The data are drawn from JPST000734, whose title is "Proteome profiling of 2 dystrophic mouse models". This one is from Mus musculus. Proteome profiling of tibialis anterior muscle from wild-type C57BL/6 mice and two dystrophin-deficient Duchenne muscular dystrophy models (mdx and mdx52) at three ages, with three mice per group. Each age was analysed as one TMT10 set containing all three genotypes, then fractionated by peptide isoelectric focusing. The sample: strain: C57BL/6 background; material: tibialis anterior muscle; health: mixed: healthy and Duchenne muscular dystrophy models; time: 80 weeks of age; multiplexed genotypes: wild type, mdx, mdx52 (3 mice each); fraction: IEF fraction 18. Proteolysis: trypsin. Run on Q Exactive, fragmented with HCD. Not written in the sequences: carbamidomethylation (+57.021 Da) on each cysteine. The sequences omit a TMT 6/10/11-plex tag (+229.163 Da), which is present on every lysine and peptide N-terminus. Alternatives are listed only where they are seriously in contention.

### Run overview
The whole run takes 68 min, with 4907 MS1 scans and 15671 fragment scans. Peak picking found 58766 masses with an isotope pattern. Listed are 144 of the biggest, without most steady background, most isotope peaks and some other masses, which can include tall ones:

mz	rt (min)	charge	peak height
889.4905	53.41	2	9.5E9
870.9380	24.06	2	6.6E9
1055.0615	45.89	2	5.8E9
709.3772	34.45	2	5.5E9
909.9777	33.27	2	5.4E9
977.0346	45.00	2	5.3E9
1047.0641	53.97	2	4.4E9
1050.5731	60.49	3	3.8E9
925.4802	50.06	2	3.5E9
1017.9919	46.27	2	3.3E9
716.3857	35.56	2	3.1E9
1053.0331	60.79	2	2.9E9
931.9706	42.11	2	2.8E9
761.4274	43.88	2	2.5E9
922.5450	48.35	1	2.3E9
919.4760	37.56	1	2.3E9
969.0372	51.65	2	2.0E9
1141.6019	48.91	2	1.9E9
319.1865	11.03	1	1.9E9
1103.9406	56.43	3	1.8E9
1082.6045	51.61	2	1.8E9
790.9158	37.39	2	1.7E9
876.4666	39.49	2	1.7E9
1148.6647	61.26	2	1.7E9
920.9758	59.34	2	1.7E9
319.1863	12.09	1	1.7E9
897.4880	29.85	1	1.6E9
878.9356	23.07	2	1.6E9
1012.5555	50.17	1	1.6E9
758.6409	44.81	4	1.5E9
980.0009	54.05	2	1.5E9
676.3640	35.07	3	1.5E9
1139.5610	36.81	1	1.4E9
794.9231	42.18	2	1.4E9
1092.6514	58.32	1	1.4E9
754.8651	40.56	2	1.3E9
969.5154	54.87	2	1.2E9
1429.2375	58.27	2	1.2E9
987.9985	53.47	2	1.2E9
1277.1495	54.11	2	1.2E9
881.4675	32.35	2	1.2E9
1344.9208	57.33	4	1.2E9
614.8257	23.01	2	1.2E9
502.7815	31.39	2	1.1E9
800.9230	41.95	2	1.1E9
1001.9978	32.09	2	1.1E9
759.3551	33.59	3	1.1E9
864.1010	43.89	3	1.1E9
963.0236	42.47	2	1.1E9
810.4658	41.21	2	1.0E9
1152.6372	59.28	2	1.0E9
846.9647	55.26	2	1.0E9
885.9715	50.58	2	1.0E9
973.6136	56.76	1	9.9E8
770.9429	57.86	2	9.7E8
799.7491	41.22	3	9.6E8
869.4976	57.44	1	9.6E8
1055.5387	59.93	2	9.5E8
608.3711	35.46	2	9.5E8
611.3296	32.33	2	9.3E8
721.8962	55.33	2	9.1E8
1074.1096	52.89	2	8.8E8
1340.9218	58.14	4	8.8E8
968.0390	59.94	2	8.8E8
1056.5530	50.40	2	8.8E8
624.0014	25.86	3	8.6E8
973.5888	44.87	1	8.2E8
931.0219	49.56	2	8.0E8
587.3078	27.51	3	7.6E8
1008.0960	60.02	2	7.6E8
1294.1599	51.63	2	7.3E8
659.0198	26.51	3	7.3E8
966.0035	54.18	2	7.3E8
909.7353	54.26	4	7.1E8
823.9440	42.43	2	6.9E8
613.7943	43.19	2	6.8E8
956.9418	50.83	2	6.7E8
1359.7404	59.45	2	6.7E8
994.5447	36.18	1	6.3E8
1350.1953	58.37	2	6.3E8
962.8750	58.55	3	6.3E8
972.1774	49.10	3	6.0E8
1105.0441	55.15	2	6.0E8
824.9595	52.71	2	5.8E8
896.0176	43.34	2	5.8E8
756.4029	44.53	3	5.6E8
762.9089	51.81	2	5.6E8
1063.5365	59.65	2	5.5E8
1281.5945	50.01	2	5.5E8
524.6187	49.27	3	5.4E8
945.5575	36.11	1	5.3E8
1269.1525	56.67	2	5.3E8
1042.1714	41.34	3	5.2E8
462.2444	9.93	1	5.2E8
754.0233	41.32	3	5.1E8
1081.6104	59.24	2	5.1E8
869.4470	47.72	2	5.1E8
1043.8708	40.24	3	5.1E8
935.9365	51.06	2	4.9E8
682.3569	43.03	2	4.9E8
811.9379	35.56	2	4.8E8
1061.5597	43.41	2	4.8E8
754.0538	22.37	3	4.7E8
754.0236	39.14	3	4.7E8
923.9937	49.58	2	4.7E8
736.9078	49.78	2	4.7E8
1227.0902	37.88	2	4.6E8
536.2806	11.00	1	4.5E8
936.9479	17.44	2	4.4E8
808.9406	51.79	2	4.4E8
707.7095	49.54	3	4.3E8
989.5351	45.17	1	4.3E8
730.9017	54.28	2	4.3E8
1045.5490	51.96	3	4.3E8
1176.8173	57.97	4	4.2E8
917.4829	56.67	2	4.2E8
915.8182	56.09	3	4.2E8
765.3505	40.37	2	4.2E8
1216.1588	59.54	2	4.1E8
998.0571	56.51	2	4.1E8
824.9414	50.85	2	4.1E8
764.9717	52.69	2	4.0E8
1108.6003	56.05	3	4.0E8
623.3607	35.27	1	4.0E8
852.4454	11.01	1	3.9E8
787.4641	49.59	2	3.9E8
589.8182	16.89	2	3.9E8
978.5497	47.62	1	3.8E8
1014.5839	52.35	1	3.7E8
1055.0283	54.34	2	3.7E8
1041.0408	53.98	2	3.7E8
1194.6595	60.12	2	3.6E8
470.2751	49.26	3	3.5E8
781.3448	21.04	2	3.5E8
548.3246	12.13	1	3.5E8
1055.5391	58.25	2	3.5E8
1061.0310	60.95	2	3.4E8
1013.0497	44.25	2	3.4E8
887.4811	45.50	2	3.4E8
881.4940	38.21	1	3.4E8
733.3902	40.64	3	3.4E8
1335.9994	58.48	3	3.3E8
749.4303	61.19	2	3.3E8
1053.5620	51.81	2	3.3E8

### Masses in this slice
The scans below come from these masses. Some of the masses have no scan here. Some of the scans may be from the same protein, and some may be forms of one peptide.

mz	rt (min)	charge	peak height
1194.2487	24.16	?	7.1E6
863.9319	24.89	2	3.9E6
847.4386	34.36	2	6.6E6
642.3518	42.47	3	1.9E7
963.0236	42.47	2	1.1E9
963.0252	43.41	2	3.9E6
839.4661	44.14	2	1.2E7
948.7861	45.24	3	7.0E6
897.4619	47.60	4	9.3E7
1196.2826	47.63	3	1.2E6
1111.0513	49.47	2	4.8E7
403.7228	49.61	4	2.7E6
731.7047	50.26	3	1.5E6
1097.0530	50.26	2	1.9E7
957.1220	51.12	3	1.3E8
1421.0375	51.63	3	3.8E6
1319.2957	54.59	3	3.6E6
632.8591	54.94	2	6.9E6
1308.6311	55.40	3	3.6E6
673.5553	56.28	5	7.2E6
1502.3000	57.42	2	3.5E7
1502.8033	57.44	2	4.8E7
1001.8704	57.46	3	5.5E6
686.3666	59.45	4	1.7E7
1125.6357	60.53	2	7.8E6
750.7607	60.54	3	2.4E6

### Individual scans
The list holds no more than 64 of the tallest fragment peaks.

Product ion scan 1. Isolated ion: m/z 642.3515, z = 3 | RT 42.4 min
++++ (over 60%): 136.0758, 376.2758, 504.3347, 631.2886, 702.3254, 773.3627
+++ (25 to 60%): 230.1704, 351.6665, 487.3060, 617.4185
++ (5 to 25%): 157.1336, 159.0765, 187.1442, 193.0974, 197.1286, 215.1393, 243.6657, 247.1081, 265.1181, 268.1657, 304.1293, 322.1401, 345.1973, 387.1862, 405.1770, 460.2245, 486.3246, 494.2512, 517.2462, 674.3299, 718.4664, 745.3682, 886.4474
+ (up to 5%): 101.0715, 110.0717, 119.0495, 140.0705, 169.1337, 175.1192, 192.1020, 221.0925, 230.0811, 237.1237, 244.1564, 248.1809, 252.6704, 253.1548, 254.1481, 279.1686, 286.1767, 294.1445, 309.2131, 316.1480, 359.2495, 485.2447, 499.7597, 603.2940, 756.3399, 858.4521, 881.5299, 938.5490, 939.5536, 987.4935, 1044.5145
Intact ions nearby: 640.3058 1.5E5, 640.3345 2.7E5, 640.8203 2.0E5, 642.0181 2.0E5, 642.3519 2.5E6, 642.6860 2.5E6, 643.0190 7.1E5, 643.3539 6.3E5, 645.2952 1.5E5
Best candidate: DDGNAAITGYTIQK (99%)
Ion assignments: imm Q (101.0715), imm Y (136.0758), int(TG) (159.0765), int(IT-CO) (187.1442), int(GY-CO) (193.0974), int(IT-H2O) (197.1286), int(IT) (215.1393), int(GY) (221.0925), whole tag (230.1704), int(YT-CO) (237.1237), y2-NH3^2+ (244.1564), int(YT-H2O) (247.1081), y2^2+ (252.6704), int(YT) (265.1181), int(AIT-H2O) (268.1657), int(AIT) (286.1767), int(TGY-H2O) (304.1293), y3^2+ (309.2131), int(TGY) (322.1401), b1 (345.1973), y1-NH3 (359.2495), y1 (376.2758), b2 (460.2245), y2-H2O (486.3246), y2-NH3 (487.3060), y2 (504.3347), b3 (517.2462), a4 (603.2940), y3 (617.4185), b4 (631.2886), a5 (674.3299), b5 (702.3254), y4 (718.4664), a6 (745.3682), b6-NH3 (756.3399), b6 (773.3627), a7 (858.4521), y5 (881.5299), b7 (886.4474), y6 (938.5490), y6 iso1 (939.5536), b8 (987.4935), b9 (1044.5145)

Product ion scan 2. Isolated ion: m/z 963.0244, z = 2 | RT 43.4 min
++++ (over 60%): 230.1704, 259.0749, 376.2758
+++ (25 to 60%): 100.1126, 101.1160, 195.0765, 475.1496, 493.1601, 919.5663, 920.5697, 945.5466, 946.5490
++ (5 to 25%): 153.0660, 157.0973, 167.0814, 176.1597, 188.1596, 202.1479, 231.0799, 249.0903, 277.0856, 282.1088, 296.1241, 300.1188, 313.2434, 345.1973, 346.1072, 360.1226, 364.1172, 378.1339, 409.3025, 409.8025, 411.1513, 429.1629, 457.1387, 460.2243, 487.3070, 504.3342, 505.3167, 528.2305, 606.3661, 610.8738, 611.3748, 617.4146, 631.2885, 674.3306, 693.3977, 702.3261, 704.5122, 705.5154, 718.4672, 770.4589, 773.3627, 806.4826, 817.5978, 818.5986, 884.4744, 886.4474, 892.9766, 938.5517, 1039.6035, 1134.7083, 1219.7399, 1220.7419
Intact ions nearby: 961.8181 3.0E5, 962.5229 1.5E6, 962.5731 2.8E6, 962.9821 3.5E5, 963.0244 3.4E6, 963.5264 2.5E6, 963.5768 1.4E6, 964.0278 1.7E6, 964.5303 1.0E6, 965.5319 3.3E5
Same neutral mass as scan 1, at another charge. Recurring here: that scan's b5, b6, b7, y1, y2, y3, y4 and y6.
Best candidate: DDGNAAITGYTIQK (99%)
Ion assignments: whole tag (230.1704), b1 (345.1973), y1 (376.2758), b2 (460.2243), y2-NH3 (487.3070), y2 (504.3342), y3 (617.4146), b4 (631.2885), a5 (674.3306), b5 (702.3261), y4 (718.4672), b6 (773.3627), b7 (886.4474), y6 (938.5517), y7 (1039.6035)

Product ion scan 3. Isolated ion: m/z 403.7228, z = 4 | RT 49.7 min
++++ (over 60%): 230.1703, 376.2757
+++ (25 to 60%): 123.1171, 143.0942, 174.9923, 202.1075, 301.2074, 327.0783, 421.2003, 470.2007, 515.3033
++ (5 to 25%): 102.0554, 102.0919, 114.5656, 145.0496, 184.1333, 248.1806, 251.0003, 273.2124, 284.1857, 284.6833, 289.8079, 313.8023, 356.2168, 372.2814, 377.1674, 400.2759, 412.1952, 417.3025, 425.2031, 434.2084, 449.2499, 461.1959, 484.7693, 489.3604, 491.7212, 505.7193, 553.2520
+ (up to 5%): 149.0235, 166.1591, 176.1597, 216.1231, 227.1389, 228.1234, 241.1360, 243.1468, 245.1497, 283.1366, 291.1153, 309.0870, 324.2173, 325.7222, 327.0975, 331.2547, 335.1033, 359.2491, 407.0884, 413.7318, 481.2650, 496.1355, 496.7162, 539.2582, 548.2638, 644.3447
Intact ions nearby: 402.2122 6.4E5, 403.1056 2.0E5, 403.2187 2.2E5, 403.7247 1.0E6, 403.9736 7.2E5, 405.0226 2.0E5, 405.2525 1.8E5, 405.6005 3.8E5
Best candidate: AVDEAADALLK and a calcium ion in place of two protons (+37.947 Da), position not fixed by the fragments (90%)
Ion assignments: imm E (102.0554), whole tag (230.1703), a1 (273.2124), b1 (301.2074), y1-NH3 (359.2491), a2 (372.2814), y1 (376.2757), b2 (400.2759), y5^2+ (413.7318), y6^2+ (449.2499), y7^2+ (484.7693), y2 (489.3604), b3 (515.3033), b4 (644.3447)

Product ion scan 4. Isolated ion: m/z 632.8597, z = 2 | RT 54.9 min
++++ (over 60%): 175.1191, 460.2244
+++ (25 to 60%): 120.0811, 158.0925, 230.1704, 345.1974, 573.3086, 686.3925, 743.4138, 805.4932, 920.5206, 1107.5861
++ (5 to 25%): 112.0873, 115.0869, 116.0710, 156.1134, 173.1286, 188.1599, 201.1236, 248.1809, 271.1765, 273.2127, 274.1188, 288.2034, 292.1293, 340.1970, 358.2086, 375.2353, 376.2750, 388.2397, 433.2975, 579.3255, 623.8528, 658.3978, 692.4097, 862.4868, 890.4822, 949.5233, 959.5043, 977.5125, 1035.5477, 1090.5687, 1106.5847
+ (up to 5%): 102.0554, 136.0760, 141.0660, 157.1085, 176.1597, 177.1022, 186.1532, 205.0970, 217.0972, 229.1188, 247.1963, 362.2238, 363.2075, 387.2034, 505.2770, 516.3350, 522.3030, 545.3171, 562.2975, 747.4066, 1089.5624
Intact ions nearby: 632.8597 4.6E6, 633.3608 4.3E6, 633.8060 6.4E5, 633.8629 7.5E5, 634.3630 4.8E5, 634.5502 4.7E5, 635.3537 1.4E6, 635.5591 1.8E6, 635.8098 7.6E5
Best candidate: DDLLGFSLR (99%)
Ion assignments: imm R-NH3 (112.0873), imm F (120.0811), y1-H2O (157.1085), y1-NH3 (158.0925), int(SL-CO) (173.1286), y1 (175.1191), int(GF-CO) (177.1022), int(SL) (201.1236), int(GF) (205.0970), int(DL) (229.1188), whole tag (230.1704), y2-NH3 (271.1765), int(GFS-H2O) (274.1188), y2 (288.2034), int(GFS) (292.1293), b1 (345.1974), y3-NH3 (358.2086), y3 (375.2353), b2 (460.2244), y4-NH3 (505.2770), y4 (522.3030), a3 (545.3171), y5-NH3 (562.2975), b3 (573.3086), y5 (579.3255), precursor-H2O^2+ (623.8528), a4 (658.3978), b4 (686.3925), y6 (692.4097), b5 (743.4138), y7 (805.4932), a6 (862.4868), b6 (890.4822), y8 (920.5206), a7 (949.5233), b7-H2O (959.5043), b7 (977.5125)

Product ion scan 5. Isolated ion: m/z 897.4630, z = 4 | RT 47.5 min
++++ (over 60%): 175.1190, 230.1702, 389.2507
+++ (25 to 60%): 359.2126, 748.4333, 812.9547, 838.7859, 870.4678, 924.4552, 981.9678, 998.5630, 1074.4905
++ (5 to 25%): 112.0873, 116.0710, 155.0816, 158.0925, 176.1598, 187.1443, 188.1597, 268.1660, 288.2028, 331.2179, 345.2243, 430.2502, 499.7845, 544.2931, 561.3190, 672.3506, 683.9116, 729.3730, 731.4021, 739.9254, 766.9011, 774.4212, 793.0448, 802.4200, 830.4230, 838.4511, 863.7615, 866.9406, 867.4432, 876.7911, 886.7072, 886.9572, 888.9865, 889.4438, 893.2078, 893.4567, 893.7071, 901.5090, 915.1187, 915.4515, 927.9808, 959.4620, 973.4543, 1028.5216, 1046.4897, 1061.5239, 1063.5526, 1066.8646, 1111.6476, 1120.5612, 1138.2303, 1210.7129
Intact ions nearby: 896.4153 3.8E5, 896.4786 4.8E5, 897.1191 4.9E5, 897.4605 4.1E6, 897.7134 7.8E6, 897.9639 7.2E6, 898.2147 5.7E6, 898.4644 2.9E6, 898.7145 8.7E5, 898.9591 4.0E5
Best candidate: EANQGTEDTKAEDDEERVLPGILNDTLR (99%)
Ion assignments: imm R-NH3 (112.0873), int(PG) (155.0816), y1-NH3 (158.0925), y1 (175.1190), whole tag (230.1702), int(LPG) (268.1660), y2 (288.2028), a1 (331.2179), b1 (359.2126), y3 (389.2507), b2 (430.2502), y9^2+ (499.7845), b3 (544.2931), b4 (672.3506), y12^2+ (683.9116), b5 (729.3730), y6 (731.4021), y13-NH3^2+ (739.9254), y13^2+ (748.4333), b10^2+ (766.9011), b17^3+ (793.0448), b11^2+ (802.4200), y14^2+ (812.9547), b6 (830.4230), y20^3+ (838.4511), y20^3+ iso1 (838.7859), b19^3+ (863.7615), b12^2+ (866.9406), b12^2+ iso1 (867.4432), y15^2+ (870.4678), y21^3+ (876.7911), precursor-NH3^4+ (893.2078), precursor-NH3^4+ iso1 (893.4567), precursor-NH3^4+ iso2 (893.7071), y8 (901.5090), b21^3+ (915.1187), b13-H2O^2+ (915.4515), b13^2+ (924.4552), y16^2+ (927.9808), b7 (959.4620), b14-NH3^2+ (973.4543), b14^2+ (981.9678), y9 (998.5630), b24^3+ (1028.5216), b15^2+ (1046.4897), b25^3+ (1066.8646), b8 (1074.4905), y10 (1111.6476), y11 (1210.7129)

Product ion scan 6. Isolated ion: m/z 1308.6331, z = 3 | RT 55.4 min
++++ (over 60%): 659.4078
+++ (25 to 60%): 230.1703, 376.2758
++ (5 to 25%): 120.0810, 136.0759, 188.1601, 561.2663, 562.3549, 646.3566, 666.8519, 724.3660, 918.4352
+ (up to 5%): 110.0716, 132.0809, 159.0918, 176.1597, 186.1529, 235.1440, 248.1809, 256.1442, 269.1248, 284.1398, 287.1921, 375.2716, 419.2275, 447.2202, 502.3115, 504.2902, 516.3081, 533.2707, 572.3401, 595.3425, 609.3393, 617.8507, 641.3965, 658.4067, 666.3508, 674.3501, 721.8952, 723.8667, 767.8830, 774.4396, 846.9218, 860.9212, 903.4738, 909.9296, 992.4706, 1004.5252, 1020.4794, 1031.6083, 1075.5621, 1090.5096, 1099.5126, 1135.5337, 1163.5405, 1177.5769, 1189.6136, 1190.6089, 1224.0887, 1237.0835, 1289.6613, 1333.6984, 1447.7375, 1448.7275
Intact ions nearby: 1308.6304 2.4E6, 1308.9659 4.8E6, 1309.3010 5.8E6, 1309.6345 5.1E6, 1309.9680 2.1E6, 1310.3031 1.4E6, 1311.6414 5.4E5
Best candidate: GCNIKGEDDSWDFGTGAGFYVNATEDPWK (99%)
Ion assignments: imm F (120.0810), imm Y (136.0759), imm W (159.0918), whole tag (230.1703), int(PW-CO) (256.1442), int(PW) (284.1398), b1 (287.1921), y1 (376.2758), a2 (419.2275), b2 (447.2202), b5^2+ (516.3081), a3 (533.2707), b3 (561.2663), y2 (562.3549), b7^2+ (609.3393), y3-H2O (641.3965), a4 (646.3566), y3 (659.4078), b8^2+ (666.8519), b4 (674.3501), b9^2+ (724.3660), b10^2+ (767.8830), y4 (774.4396), b11^2+ (860.9212), y5 (903.4738), b12-NH3^2+ (909.9296), b12^2+ (918.4352), y6 (1004.5252), b14^2+ (1020.4794), b5 (1031.6083), y7 (1075.5621), b16-H2O^2+ (1090.5096), b16^2+ (1099.5126), b18^2+ (1163.5405), y8 (1189.6136), y8 iso1 (1190.6089), b19^2+ (1237.0835), b9 (1447.7375)

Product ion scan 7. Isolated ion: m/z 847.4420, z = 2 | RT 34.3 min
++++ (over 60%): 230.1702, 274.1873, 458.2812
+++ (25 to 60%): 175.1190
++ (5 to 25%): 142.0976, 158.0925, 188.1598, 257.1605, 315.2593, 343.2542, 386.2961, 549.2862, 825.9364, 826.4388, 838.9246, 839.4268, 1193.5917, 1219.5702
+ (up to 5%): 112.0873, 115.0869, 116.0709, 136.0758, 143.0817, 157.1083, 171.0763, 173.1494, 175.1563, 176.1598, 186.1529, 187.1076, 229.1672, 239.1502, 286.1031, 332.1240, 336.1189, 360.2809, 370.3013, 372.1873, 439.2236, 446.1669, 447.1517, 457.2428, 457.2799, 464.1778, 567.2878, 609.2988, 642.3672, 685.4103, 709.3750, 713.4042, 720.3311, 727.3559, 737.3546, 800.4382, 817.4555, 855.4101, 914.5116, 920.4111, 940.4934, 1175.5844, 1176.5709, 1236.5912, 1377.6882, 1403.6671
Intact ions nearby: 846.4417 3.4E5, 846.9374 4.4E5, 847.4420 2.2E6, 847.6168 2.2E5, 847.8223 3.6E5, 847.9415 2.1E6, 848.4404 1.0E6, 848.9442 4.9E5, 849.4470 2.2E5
Best candidate: IDPSASRQ[Deamidated]GYDVR (90%)
Ion assignments: imm R-NH3 (112.0873), imm Y (136.0758), y1-H2O (157.1083), y1-NH3 (158.0925), y1 (175.1190), whole tag (230.1702), y2-NH3 (257.1605), y2 (274.1873), a1 (315.2593), int(GYD) (336.1189), b1 (343.2542), y3-NH3 (372.1873), b2 (458.2812), y5 (609.2988), b4 (642.3672), a5 (685.4103), b5 (713.4042), y6-H2O (720.3311), b6 (800.4382), precursor-NH3^2+ (838.9246), precursor-NH3^2+ iso1 (839.4268), y11-NH3 (1219.5702), y11 (1236.5912), b11-NH3 (1403.6671)

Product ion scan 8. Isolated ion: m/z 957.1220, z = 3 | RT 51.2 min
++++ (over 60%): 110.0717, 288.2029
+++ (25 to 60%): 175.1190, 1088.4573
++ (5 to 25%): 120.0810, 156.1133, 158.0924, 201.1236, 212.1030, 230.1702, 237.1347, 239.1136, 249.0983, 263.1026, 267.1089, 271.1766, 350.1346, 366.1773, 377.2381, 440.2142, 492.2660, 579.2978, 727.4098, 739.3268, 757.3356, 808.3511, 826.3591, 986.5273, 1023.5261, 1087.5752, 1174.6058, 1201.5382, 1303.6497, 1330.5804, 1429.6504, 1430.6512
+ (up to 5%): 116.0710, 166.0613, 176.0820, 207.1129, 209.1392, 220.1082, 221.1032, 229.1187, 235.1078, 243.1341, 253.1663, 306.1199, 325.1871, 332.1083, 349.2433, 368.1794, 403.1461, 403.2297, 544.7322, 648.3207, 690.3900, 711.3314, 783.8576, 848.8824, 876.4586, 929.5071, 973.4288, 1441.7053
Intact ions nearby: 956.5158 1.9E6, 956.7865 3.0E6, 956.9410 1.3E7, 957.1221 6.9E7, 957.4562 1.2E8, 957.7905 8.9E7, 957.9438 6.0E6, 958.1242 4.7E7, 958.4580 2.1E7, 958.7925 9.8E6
Best candidate: FDSCSFDLEVHESTGTTPNIDIR (99%)
Ion assignments: imm H (110.0717), imm F (120.0810), y1-NH3 (158.0924), y1 (175.1190), int(DL-CO) (201.1236), int(SF-CO) (207.1129), int(VH-CO) (209.1392), int(PN) (212.1030), int(DL) (229.1187), whole tag (230.1702), int(SF) (235.1078), int(VH) (237.1347), int(HE-CO) (239.1136), int(LE) (243.1341), int(HE-H2O) (249.0983), int(FD) (263.1026), int(HE) (267.1089), y2-NH3 (271.1766), y2 (288.2029), int(PNI) (325.1871), a1 (349.2433), int(SFD) (350.1346), int(EVH) (366.1773), b1 (377.2381), y3 (403.2297), int(PNID) (440.2142), b2 (492.2660), b3 (579.2978), a4 (711.3314), y6 (727.4098), b4 (739.3268), b11^2+ (783.8576), b5-H2O (808.3511), b5 (826.3591), y8 (929.5071), b6 (973.4288), y9 (986.5273), y10 (1087.5752), b7 (1088.4573), y11 (1174.6058), b8 (1201.5382), y12 (1303.6497), b9 (1330.5804), b10 (1429.6504), b10 iso1 (1430.6512)

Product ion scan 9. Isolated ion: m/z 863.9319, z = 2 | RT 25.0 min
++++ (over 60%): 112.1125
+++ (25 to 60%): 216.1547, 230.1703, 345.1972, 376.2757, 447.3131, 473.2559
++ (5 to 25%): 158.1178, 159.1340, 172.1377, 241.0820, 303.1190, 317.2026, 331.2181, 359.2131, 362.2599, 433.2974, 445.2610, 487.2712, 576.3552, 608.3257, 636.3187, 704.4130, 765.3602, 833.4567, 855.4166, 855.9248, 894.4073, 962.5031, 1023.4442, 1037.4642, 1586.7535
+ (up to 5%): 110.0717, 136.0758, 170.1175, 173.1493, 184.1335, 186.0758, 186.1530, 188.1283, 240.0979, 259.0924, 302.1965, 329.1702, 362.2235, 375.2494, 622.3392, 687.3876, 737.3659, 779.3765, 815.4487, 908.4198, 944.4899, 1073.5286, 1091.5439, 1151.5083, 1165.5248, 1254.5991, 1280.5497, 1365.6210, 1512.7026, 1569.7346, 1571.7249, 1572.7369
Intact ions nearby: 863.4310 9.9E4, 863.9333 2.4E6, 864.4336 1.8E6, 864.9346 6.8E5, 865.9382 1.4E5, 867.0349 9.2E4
Best candidate: EQYEEEQEGK (90%)
Ion assignments: imm Y (136.0758), whole tag (230.1703), a1 (331.2181), b1 (359.2131), y1 (376.2757), y2 (433.2974), b2 (487.2712), a3 (622.3392), b4 (779.3765), precursor-NH3^2+ (855.4166), precursor-NH3^2+ iso1 (855.9248), b5 (908.4198), b6 (1037.4642), b7 (1165.5248)

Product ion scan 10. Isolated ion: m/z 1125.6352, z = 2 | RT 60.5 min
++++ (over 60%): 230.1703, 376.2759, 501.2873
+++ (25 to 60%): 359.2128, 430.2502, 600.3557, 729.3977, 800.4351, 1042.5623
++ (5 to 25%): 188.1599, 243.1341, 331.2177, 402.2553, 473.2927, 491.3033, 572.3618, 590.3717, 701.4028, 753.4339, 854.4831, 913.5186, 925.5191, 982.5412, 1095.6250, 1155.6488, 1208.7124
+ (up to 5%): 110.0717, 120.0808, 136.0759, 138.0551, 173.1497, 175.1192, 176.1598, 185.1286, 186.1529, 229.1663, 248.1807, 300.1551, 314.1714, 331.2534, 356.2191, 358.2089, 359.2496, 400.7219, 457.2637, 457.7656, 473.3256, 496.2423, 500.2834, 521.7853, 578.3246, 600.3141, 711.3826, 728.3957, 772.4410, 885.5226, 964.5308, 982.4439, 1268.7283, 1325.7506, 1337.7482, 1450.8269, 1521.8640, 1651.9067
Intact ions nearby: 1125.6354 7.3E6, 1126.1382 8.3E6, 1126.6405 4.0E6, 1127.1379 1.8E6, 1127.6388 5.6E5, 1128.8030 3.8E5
Best candidate: EAAVEALELLGATYVDK (99%)
Ion assignments: imm Y (136.0759), int(AL) (185.1286), whole tag (230.1703), int(LE) (243.1341), int(AVE) (300.1551), int(EAL) (314.1714), a1 (331.2177), int(LEL) (356.2191), b1 (359.2128), y1-NH3 (359.2496), y1 (376.2759), a2 (402.2553), b2 (430.2502), a3 (473.2927), y2 (491.3033), b3 (501.2873), y3-H2O (572.3618), y3 (590.3717), b4 (600.3557), a5 (701.4028), b5-H2O (711.3826), b5 (729.3977), y4 (753.4339), a6 (772.4410), b6 (800.4351), y5 (854.4831), a7 (885.5226), b7 (913.5186), y6 (925.5191), y7-H2O (964.5308), y7 (982.5412), b8 (1042.5623), y8 (1095.6250), b9 (1155.6488), y9 (1208.7124), b10 (1268.7283), b11 (1325.7506), y10 (1337.7482), y11 (1450.8269), y12 (1521.8640)

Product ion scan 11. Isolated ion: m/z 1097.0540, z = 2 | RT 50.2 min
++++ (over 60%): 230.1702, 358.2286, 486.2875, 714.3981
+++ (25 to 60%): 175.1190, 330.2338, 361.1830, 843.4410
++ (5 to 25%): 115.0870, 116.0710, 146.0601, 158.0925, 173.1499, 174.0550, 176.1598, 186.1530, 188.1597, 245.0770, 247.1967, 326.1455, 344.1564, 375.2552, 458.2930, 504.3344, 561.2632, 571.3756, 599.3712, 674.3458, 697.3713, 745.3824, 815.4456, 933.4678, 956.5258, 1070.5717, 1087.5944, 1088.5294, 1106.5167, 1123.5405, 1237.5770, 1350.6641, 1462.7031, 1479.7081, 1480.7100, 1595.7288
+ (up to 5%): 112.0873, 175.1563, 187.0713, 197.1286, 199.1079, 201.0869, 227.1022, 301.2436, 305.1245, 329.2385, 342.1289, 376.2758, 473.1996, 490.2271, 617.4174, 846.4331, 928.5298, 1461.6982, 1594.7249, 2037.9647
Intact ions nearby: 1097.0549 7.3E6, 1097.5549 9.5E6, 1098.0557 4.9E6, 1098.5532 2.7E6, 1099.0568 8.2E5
Best candidate: QQLDELNW[Trp->Kynurenin]STALAEGER (90%)
Ion assignments: imm R-NH3 (112.0873), y1-NH3 (158.0925), y1 (175.1190), int(EG) (187.0713), int(AE) (201.0869), whole tag (230.1702), int(DE) (245.0770), int(NW[Trp->Kynurenin]) (305.1245), a1 (330.2338), y3-NH3 (344.1564), b1 (358.2286), y3 (361.1830), a2 (458.2930), y4-NH3 (473.1996), b2 (486.2875), y4 (490.2271), y5 (561.2632), a3 (571.3756), b3 (599.3712), y6 (674.3458), b4-NH3 (697.3713), b4 (714.3981), y7 (745.3824), a5 (815.4456), b5 (843.4410), y8 (846.4331), a6 (928.5298), y9 (933.4678), b6 (956.5258), b7 (1070.5717), y10-NH3 (1106.5167), y10 (1123.5405), y11 (1237.5770), y12 (1350.6641), y13-H2O (1461.6982), y13-H2O iso1 (1462.7031), y13 (1479.7081), y13 iso1 (1480.7100), y14 (1594.7249), y14 iso1 (1595.7288)

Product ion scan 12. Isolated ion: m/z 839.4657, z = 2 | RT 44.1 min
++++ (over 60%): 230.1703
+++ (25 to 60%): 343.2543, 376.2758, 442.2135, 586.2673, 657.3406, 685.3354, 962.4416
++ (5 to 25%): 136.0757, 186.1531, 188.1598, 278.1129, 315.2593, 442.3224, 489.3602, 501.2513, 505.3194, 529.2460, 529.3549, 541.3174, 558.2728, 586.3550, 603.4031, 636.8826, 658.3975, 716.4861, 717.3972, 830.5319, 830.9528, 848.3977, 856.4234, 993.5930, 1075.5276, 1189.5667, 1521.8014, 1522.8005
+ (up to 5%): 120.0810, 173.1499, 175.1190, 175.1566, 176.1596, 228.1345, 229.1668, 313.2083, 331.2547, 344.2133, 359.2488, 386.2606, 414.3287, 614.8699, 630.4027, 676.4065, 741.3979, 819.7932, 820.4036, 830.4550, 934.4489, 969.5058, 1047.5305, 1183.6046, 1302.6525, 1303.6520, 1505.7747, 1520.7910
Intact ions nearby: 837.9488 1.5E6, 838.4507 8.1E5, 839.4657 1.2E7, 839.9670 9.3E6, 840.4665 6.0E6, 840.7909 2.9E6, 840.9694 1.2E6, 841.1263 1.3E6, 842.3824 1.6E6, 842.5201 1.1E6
Best candidate: D[Dehydrated]DSGVYNINLK (45%) / DD[Dehydrated]SGVYNINLK (45%)
Positional isomers that this scan does not fully resolve.
Ion assignments for the leading candidate: imm Y (136.0757), int(NI) (228.1345), whole tag (230.1703), int(YN) (278.1129), y1-NH3 (359.2488), y1 (376.2758), b2 (442.2135), y2 (489.3602), a3 (501.2513), b3 (529.2460), a4 (558.2728), b4 (586.2673), y3 (603.4031), a5 (657.3406), b5 (685.3354), y4 (716.4861), a6 (820.4036), precursor-H2O^2+ (830.4550), y5 (830.5319), precursor-NH3^2+ (830.9528), b6 (848.3977), a7 (934.4489), b7 (962.4416), y6 (993.5930), a8 (1047.5305), b8 (1075.5276), b9 (1189.5667), b10 (1302.6525), b10 iso1 (1303.6520)

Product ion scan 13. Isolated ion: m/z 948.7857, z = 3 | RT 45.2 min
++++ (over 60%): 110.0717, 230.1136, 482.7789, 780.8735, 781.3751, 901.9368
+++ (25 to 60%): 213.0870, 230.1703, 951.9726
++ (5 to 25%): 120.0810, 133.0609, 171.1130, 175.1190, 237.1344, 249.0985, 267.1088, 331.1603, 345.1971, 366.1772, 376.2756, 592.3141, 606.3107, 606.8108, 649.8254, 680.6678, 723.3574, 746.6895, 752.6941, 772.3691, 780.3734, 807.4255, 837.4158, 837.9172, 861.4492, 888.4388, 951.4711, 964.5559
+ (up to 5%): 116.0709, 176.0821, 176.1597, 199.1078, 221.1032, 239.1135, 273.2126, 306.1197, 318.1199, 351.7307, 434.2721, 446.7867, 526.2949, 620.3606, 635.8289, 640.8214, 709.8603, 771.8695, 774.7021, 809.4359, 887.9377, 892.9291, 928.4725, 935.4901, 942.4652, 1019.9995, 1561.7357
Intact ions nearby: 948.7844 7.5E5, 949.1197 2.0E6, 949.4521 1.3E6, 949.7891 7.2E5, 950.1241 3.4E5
Best candidate: DKFDSCSFDLEVHESTGTTPN (99%)
Ion assignments: imm H (110.0717), imm F (120.0810), y1 (133.0609), int(TP-CO) (171.1130), int(TP) (199.1078), y2-NH3 (213.0870), y2 (230.1136), whole tag (230.1703), int(VH) (237.1344), int(HE-CO) (239.1135), int(HE-H2O) (249.0985), int(HE) (267.1088), y3 (331.1603), b1 (345.1971), b2^2+ (351.7307), int(EVH) (366.1772), b4^2+ (482.7789), b5^2+ (526.2949), b6^2+ (606.3107), b6^2+ iso1 (606.8108), int(KFD) (620.3606), b7-H2O^2+ (640.8214), b7^2+ (649.8254), b8^2+ (723.3574), b9-H2O^2+ (771.8695), b9-H2O^2+ iso1 (772.3691), b9^2+ (780.8735), b9^2+ iso1 (781.3751), b10^2+ (837.4158), b10^2+ iso1 (837.9172), b11-H2O^2+ (892.9291), b11^2+ (901.9368), b12-H2O^2+ (942.4652), b12^2+ (951.4711), b12^2+ iso1 (951.9726), b4 (964.5559), b13^2+ (1019.9995)

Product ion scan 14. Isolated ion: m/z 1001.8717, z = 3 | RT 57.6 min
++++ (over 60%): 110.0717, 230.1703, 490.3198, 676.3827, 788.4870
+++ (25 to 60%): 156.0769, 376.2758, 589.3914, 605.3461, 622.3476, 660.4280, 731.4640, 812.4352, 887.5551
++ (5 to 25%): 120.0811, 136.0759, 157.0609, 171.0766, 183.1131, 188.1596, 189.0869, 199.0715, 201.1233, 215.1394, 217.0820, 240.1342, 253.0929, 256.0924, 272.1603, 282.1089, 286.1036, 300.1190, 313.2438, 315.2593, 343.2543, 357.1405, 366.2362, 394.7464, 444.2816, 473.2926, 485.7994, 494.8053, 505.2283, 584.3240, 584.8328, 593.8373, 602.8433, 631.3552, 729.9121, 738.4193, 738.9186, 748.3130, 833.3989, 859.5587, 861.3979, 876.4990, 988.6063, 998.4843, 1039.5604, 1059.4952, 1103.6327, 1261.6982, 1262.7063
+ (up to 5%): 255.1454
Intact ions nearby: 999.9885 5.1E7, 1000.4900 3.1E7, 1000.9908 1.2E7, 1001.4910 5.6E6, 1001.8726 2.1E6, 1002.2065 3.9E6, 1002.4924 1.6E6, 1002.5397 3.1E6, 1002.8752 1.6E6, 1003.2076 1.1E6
Best candidate: IFVAAGVTDTGLTSSSEVYSIADNK (99%)
Ion assignments: imm F (120.0811), imm Y (136.0759), int(TS-H2O) (171.0766), int(VT-H2O) (183.1131), int(TS) (189.0869), int(TD-H2O) (199.0715), int(VT) (201.1233), int(LT) (215.1394), int(TD) (217.0820), whole tag (230.1703), int(TGL) (272.1603), a1 (315.2593), b1 (343.2543), y1 (376.2758), y2-NH3 (473.2926), b2 (490.3198), b3 (589.3914), y3 (605.3461), b4 (660.4280), y4 (676.3827), b5 (731.4640), b6 (788.4870), a7 (859.5587), y6 (876.4990), b7 (887.5551), b8 (988.6063), y7 (1039.5604), b9 (1103.6327), b11 (1261.6982), b11 iso1 (1262.7063)

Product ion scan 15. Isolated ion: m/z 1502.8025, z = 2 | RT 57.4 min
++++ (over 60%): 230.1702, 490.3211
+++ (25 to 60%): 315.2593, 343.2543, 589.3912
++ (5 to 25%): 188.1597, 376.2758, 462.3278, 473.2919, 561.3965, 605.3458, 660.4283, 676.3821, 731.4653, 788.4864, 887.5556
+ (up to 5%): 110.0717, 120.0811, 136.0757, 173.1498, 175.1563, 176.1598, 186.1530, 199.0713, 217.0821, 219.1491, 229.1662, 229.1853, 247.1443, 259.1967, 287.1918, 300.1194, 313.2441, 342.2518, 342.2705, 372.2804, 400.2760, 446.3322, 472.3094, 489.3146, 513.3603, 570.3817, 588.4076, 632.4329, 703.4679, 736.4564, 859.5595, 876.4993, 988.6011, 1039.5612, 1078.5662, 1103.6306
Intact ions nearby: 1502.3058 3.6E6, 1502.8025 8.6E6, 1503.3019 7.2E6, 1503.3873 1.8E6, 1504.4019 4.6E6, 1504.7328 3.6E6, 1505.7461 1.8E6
Best candidate: IFVAAGVTDTGLTSSSEVYSIADNK as its M+1 isotope (99%)
Ion assignments: imm F (120.0811), imm Y (136.0757), int(TD-H2O) (199.0713), int(TD) (217.0821), int(FV-CO) (219.1491), whole tag (230.1702), int(FV) (247.1443), a1 (315.2593), b1 (343.2543), y1 (376.2758), a2 (462.3278), b2-H2O (472.3094), y2-NH3 (473.2919), b2 (490.3211), a3 (561.3965), b3 (589.3912), y3 (605.3458), a4 (632.4329), b4 (660.4283), y4 (676.3821), a5 (703.4679), b5 (731.4653), b6 (788.4864), a7 (859.5595), y6 (876.4993), b7 (887.5556), b8 (988.6011), y7 (1039.5612), b9 (1103.6306)

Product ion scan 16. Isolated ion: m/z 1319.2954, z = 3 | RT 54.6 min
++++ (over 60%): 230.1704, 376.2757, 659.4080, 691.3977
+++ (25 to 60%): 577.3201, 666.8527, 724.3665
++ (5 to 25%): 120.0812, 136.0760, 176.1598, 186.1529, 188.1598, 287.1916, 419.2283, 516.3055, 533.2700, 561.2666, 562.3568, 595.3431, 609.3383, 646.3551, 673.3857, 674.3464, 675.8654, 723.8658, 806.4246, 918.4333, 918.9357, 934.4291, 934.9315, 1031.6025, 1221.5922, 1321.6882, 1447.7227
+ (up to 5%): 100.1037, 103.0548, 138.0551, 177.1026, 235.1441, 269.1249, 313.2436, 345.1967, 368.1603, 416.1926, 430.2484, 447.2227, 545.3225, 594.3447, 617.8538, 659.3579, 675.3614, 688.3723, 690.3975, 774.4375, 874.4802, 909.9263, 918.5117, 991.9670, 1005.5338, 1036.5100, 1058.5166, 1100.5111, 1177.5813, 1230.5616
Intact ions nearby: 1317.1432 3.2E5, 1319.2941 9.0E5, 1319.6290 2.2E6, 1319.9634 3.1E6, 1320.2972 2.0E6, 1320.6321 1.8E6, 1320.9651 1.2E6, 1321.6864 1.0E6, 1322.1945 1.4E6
Compared with scan 6, the neutral mass is about 31.99 Da heavier. Recurring here: scan 6's b5, b5^2+, b7^2+, b8^2+, b9, b9^2+, b12^2+ and y1. Moved by the same mass: scan 6's y2 to 594.3447, y3 to 691.3977, y4 to 806.4246, y6 to 1036.5100, y8 to 1221.5922.
Best candidate: GCNIKGEDDSWDFGTGAGFYVNATEDPW[Dioxidation]K (85%)
Ion assignments: imm F (120.0812), imm Y (136.0760), whole tag (230.1704), b1 (287.1916), int(GFY) (368.1603), y1 (376.2757), a2 (419.2283), b2 (447.2227), b5^2+ (516.3055), a3 (533.2700), b3 (561.2666), y2-NH3 (577.3201), y2 (594.3447), b7^2+ (609.3383), a4 (646.3551), int(KGED) (659.3579), b8^2+ (666.8527), y3-H2O (673.3857), b4 (674.3464), y3 (691.3977), b9^2+ (724.3665), y4 (806.4246), b12-NH3^2+ (909.9263), b12^2+ (918.4333), b12^2+ iso1 (918.9357), b13^2+ (991.9670), b5 (1031.6025), y6 (1036.5100), y8 (1221.5922), b9 (1447.7227)

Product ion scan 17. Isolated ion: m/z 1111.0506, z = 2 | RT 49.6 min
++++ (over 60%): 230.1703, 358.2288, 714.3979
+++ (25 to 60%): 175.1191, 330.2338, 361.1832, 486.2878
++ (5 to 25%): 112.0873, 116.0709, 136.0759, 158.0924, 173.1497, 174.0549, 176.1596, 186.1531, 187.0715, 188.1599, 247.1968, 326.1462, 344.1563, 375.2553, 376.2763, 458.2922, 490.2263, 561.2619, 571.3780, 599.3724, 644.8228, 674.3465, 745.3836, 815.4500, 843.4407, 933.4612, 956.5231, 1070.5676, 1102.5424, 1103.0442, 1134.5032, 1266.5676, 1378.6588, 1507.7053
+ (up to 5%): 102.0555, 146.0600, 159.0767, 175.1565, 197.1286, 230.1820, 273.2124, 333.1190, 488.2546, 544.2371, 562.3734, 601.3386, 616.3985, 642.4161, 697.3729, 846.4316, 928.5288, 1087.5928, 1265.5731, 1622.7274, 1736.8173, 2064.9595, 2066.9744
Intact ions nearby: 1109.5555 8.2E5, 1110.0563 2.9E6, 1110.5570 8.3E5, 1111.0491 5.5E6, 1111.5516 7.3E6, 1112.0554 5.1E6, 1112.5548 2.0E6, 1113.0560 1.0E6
Against scan 11, this peptide measures about 27.99 Da heavier. Recurring here: scan 11's y1, y3, y4, y5, y6, y7, y8 and y9. Shifted by that mass: scan 11's y11 to 1265.5731, y12 to 1378.6588, y13 to 1507.7053, y14 to 1622.7274.
Best candidate: QQLDELNW[Dioxidation]STALAEGER (90%)
Ion assignments: imm E (102.0555), imm R-NH3 (112.0873), y1-NH3 (158.0924), int(EG-CO) (159.0767), y1 (175.1191), int(EG) (187.0715), whole tag (230.1703), a1 (330.2338), int(NW[Dioxidation]) (333.1190), y3-NH3 (344.1563), b1 (358.2288), y3 (361.1832), a2 (458.2922), b2 (486.2878), y4 (490.2263), y5-NH3 (544.2371), y5 (561.2619), a3 (571.3780), b3 (599.3724), y6 (674.3465), b4-NH3 (697.3729), b4 (714.3979), y7 (745.3836), a5 (815.4500), b5 (843.4407), y8 (846.4316), a6 (928.5288), y9 (933.4612), b6 (956.5231), b7 (1070.5676), precursor-NH3^2+ (1102.5424), precursor-NH3^2+ iso1 (1103.0442), y10-NH3 (1134.5032), y11 (1265.5731), y12 (1378.6588), y13 (1507.7053), y14 (1622.7274)

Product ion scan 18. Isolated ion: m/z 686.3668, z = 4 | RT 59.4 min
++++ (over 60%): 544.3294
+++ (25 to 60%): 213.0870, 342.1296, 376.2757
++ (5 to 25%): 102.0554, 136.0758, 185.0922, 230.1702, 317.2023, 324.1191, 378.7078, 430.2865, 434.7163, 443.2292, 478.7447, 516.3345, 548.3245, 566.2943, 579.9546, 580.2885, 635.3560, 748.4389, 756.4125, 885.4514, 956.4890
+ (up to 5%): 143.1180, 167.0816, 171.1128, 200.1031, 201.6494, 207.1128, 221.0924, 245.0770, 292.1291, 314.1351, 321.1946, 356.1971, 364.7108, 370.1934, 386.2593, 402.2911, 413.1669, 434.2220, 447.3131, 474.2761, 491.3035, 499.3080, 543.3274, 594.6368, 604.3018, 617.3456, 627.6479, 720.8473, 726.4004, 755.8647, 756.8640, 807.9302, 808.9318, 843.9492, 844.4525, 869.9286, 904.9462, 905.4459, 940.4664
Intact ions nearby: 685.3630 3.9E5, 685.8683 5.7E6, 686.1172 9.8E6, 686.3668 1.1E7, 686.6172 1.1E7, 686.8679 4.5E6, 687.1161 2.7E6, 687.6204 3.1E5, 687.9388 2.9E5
Best candidate: none found

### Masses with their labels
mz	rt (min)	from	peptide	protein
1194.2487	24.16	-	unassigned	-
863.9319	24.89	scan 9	EQYEEEQEGK	Myh8 (or a close relative)
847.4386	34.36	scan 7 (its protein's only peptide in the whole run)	IDPSASRQ[Deamidated]GYDVR	Map2k4 (rests on one peptide)
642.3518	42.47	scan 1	DDGNAAITGYTIQK	Mybpc1
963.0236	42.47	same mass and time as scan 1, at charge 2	DDGNAAITGYTIQK	Mybpc1
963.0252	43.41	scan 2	DDGNAAITGYTIQK	Mybpc1
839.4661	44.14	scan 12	D[Dehydrated]DSGVYNINLK (site uncertain)	Mybpc1
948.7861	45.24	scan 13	DKFDSCSFDLEVHESTGTTPN	Mybpc1
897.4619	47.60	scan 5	EANQGTEDTKAEDDEERVLPGILNDTLR	Klhl40
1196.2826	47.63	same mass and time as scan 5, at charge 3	EANQGTEDTKAEDDEERVLPGILNDTLR	Klhl40
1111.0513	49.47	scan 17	QQLDELNW[Dioxidation]STALAEGER	Synm
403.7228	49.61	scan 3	AVDEAADALLK with a calcium ion in place of two protons (+37.947 Da); the site is not settled	Immt
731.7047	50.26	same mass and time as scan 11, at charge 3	QQLDELNW[Trp->Kynurenin]STALAEGER	Synm
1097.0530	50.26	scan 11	QQLDELNW[Trp->Kynurenin]STALAEGER	Synm
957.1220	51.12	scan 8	FDSCSFDLEVHESTGTTPNIDIR	Mybpc1
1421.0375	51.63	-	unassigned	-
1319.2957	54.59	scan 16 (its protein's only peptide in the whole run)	GCNIKGEDDSWDFGTGAGFYVNATEDPW[Dioxidation]K	Esd (rests on one peptide)
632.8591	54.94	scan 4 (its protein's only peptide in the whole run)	DDLLGFSLR	Psat1 (rests on one peptide)
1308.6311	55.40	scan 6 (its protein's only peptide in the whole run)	GCNIKGEDDSWDFGTGAGFYVNATEDPWK	Esd (rests on one peptide)
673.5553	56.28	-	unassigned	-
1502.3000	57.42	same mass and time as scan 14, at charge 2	IFVAAGVTDTGLTSSSEVYSIADNK	Klhl40
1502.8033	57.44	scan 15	IFVAAGVTDTGLTSSSEVYSIADNK as its M+1 isotope	Klhl40
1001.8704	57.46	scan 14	IFVAAGVTDTGLTSSSEVYSIADNK	Klhl40
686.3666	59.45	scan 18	unassigned	-
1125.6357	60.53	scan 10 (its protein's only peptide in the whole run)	EAAVEALELLGATYVDK	Fem1aa (or a close relative) (rests on one peptide)
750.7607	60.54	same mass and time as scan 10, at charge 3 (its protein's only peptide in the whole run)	EAAVEALELLGATYVDK	Fem1aa (or a close relative) (rests on one peptide)

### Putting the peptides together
- Scans 1, 2, 8, 12 and 13: 4 peptides of Myosin-binding protein C, slow-type (Mybpc1, Q6P6L5). These scans cover residues 149-173, 593-603 and 940-953 of its 1124 residues.
- Scans 5, 14 and 15: 2 peptides of Kelch-like protein 40 (Klhl40, Q9D783). These scans cover residues 284-311 and 512-536 of its 621 residues.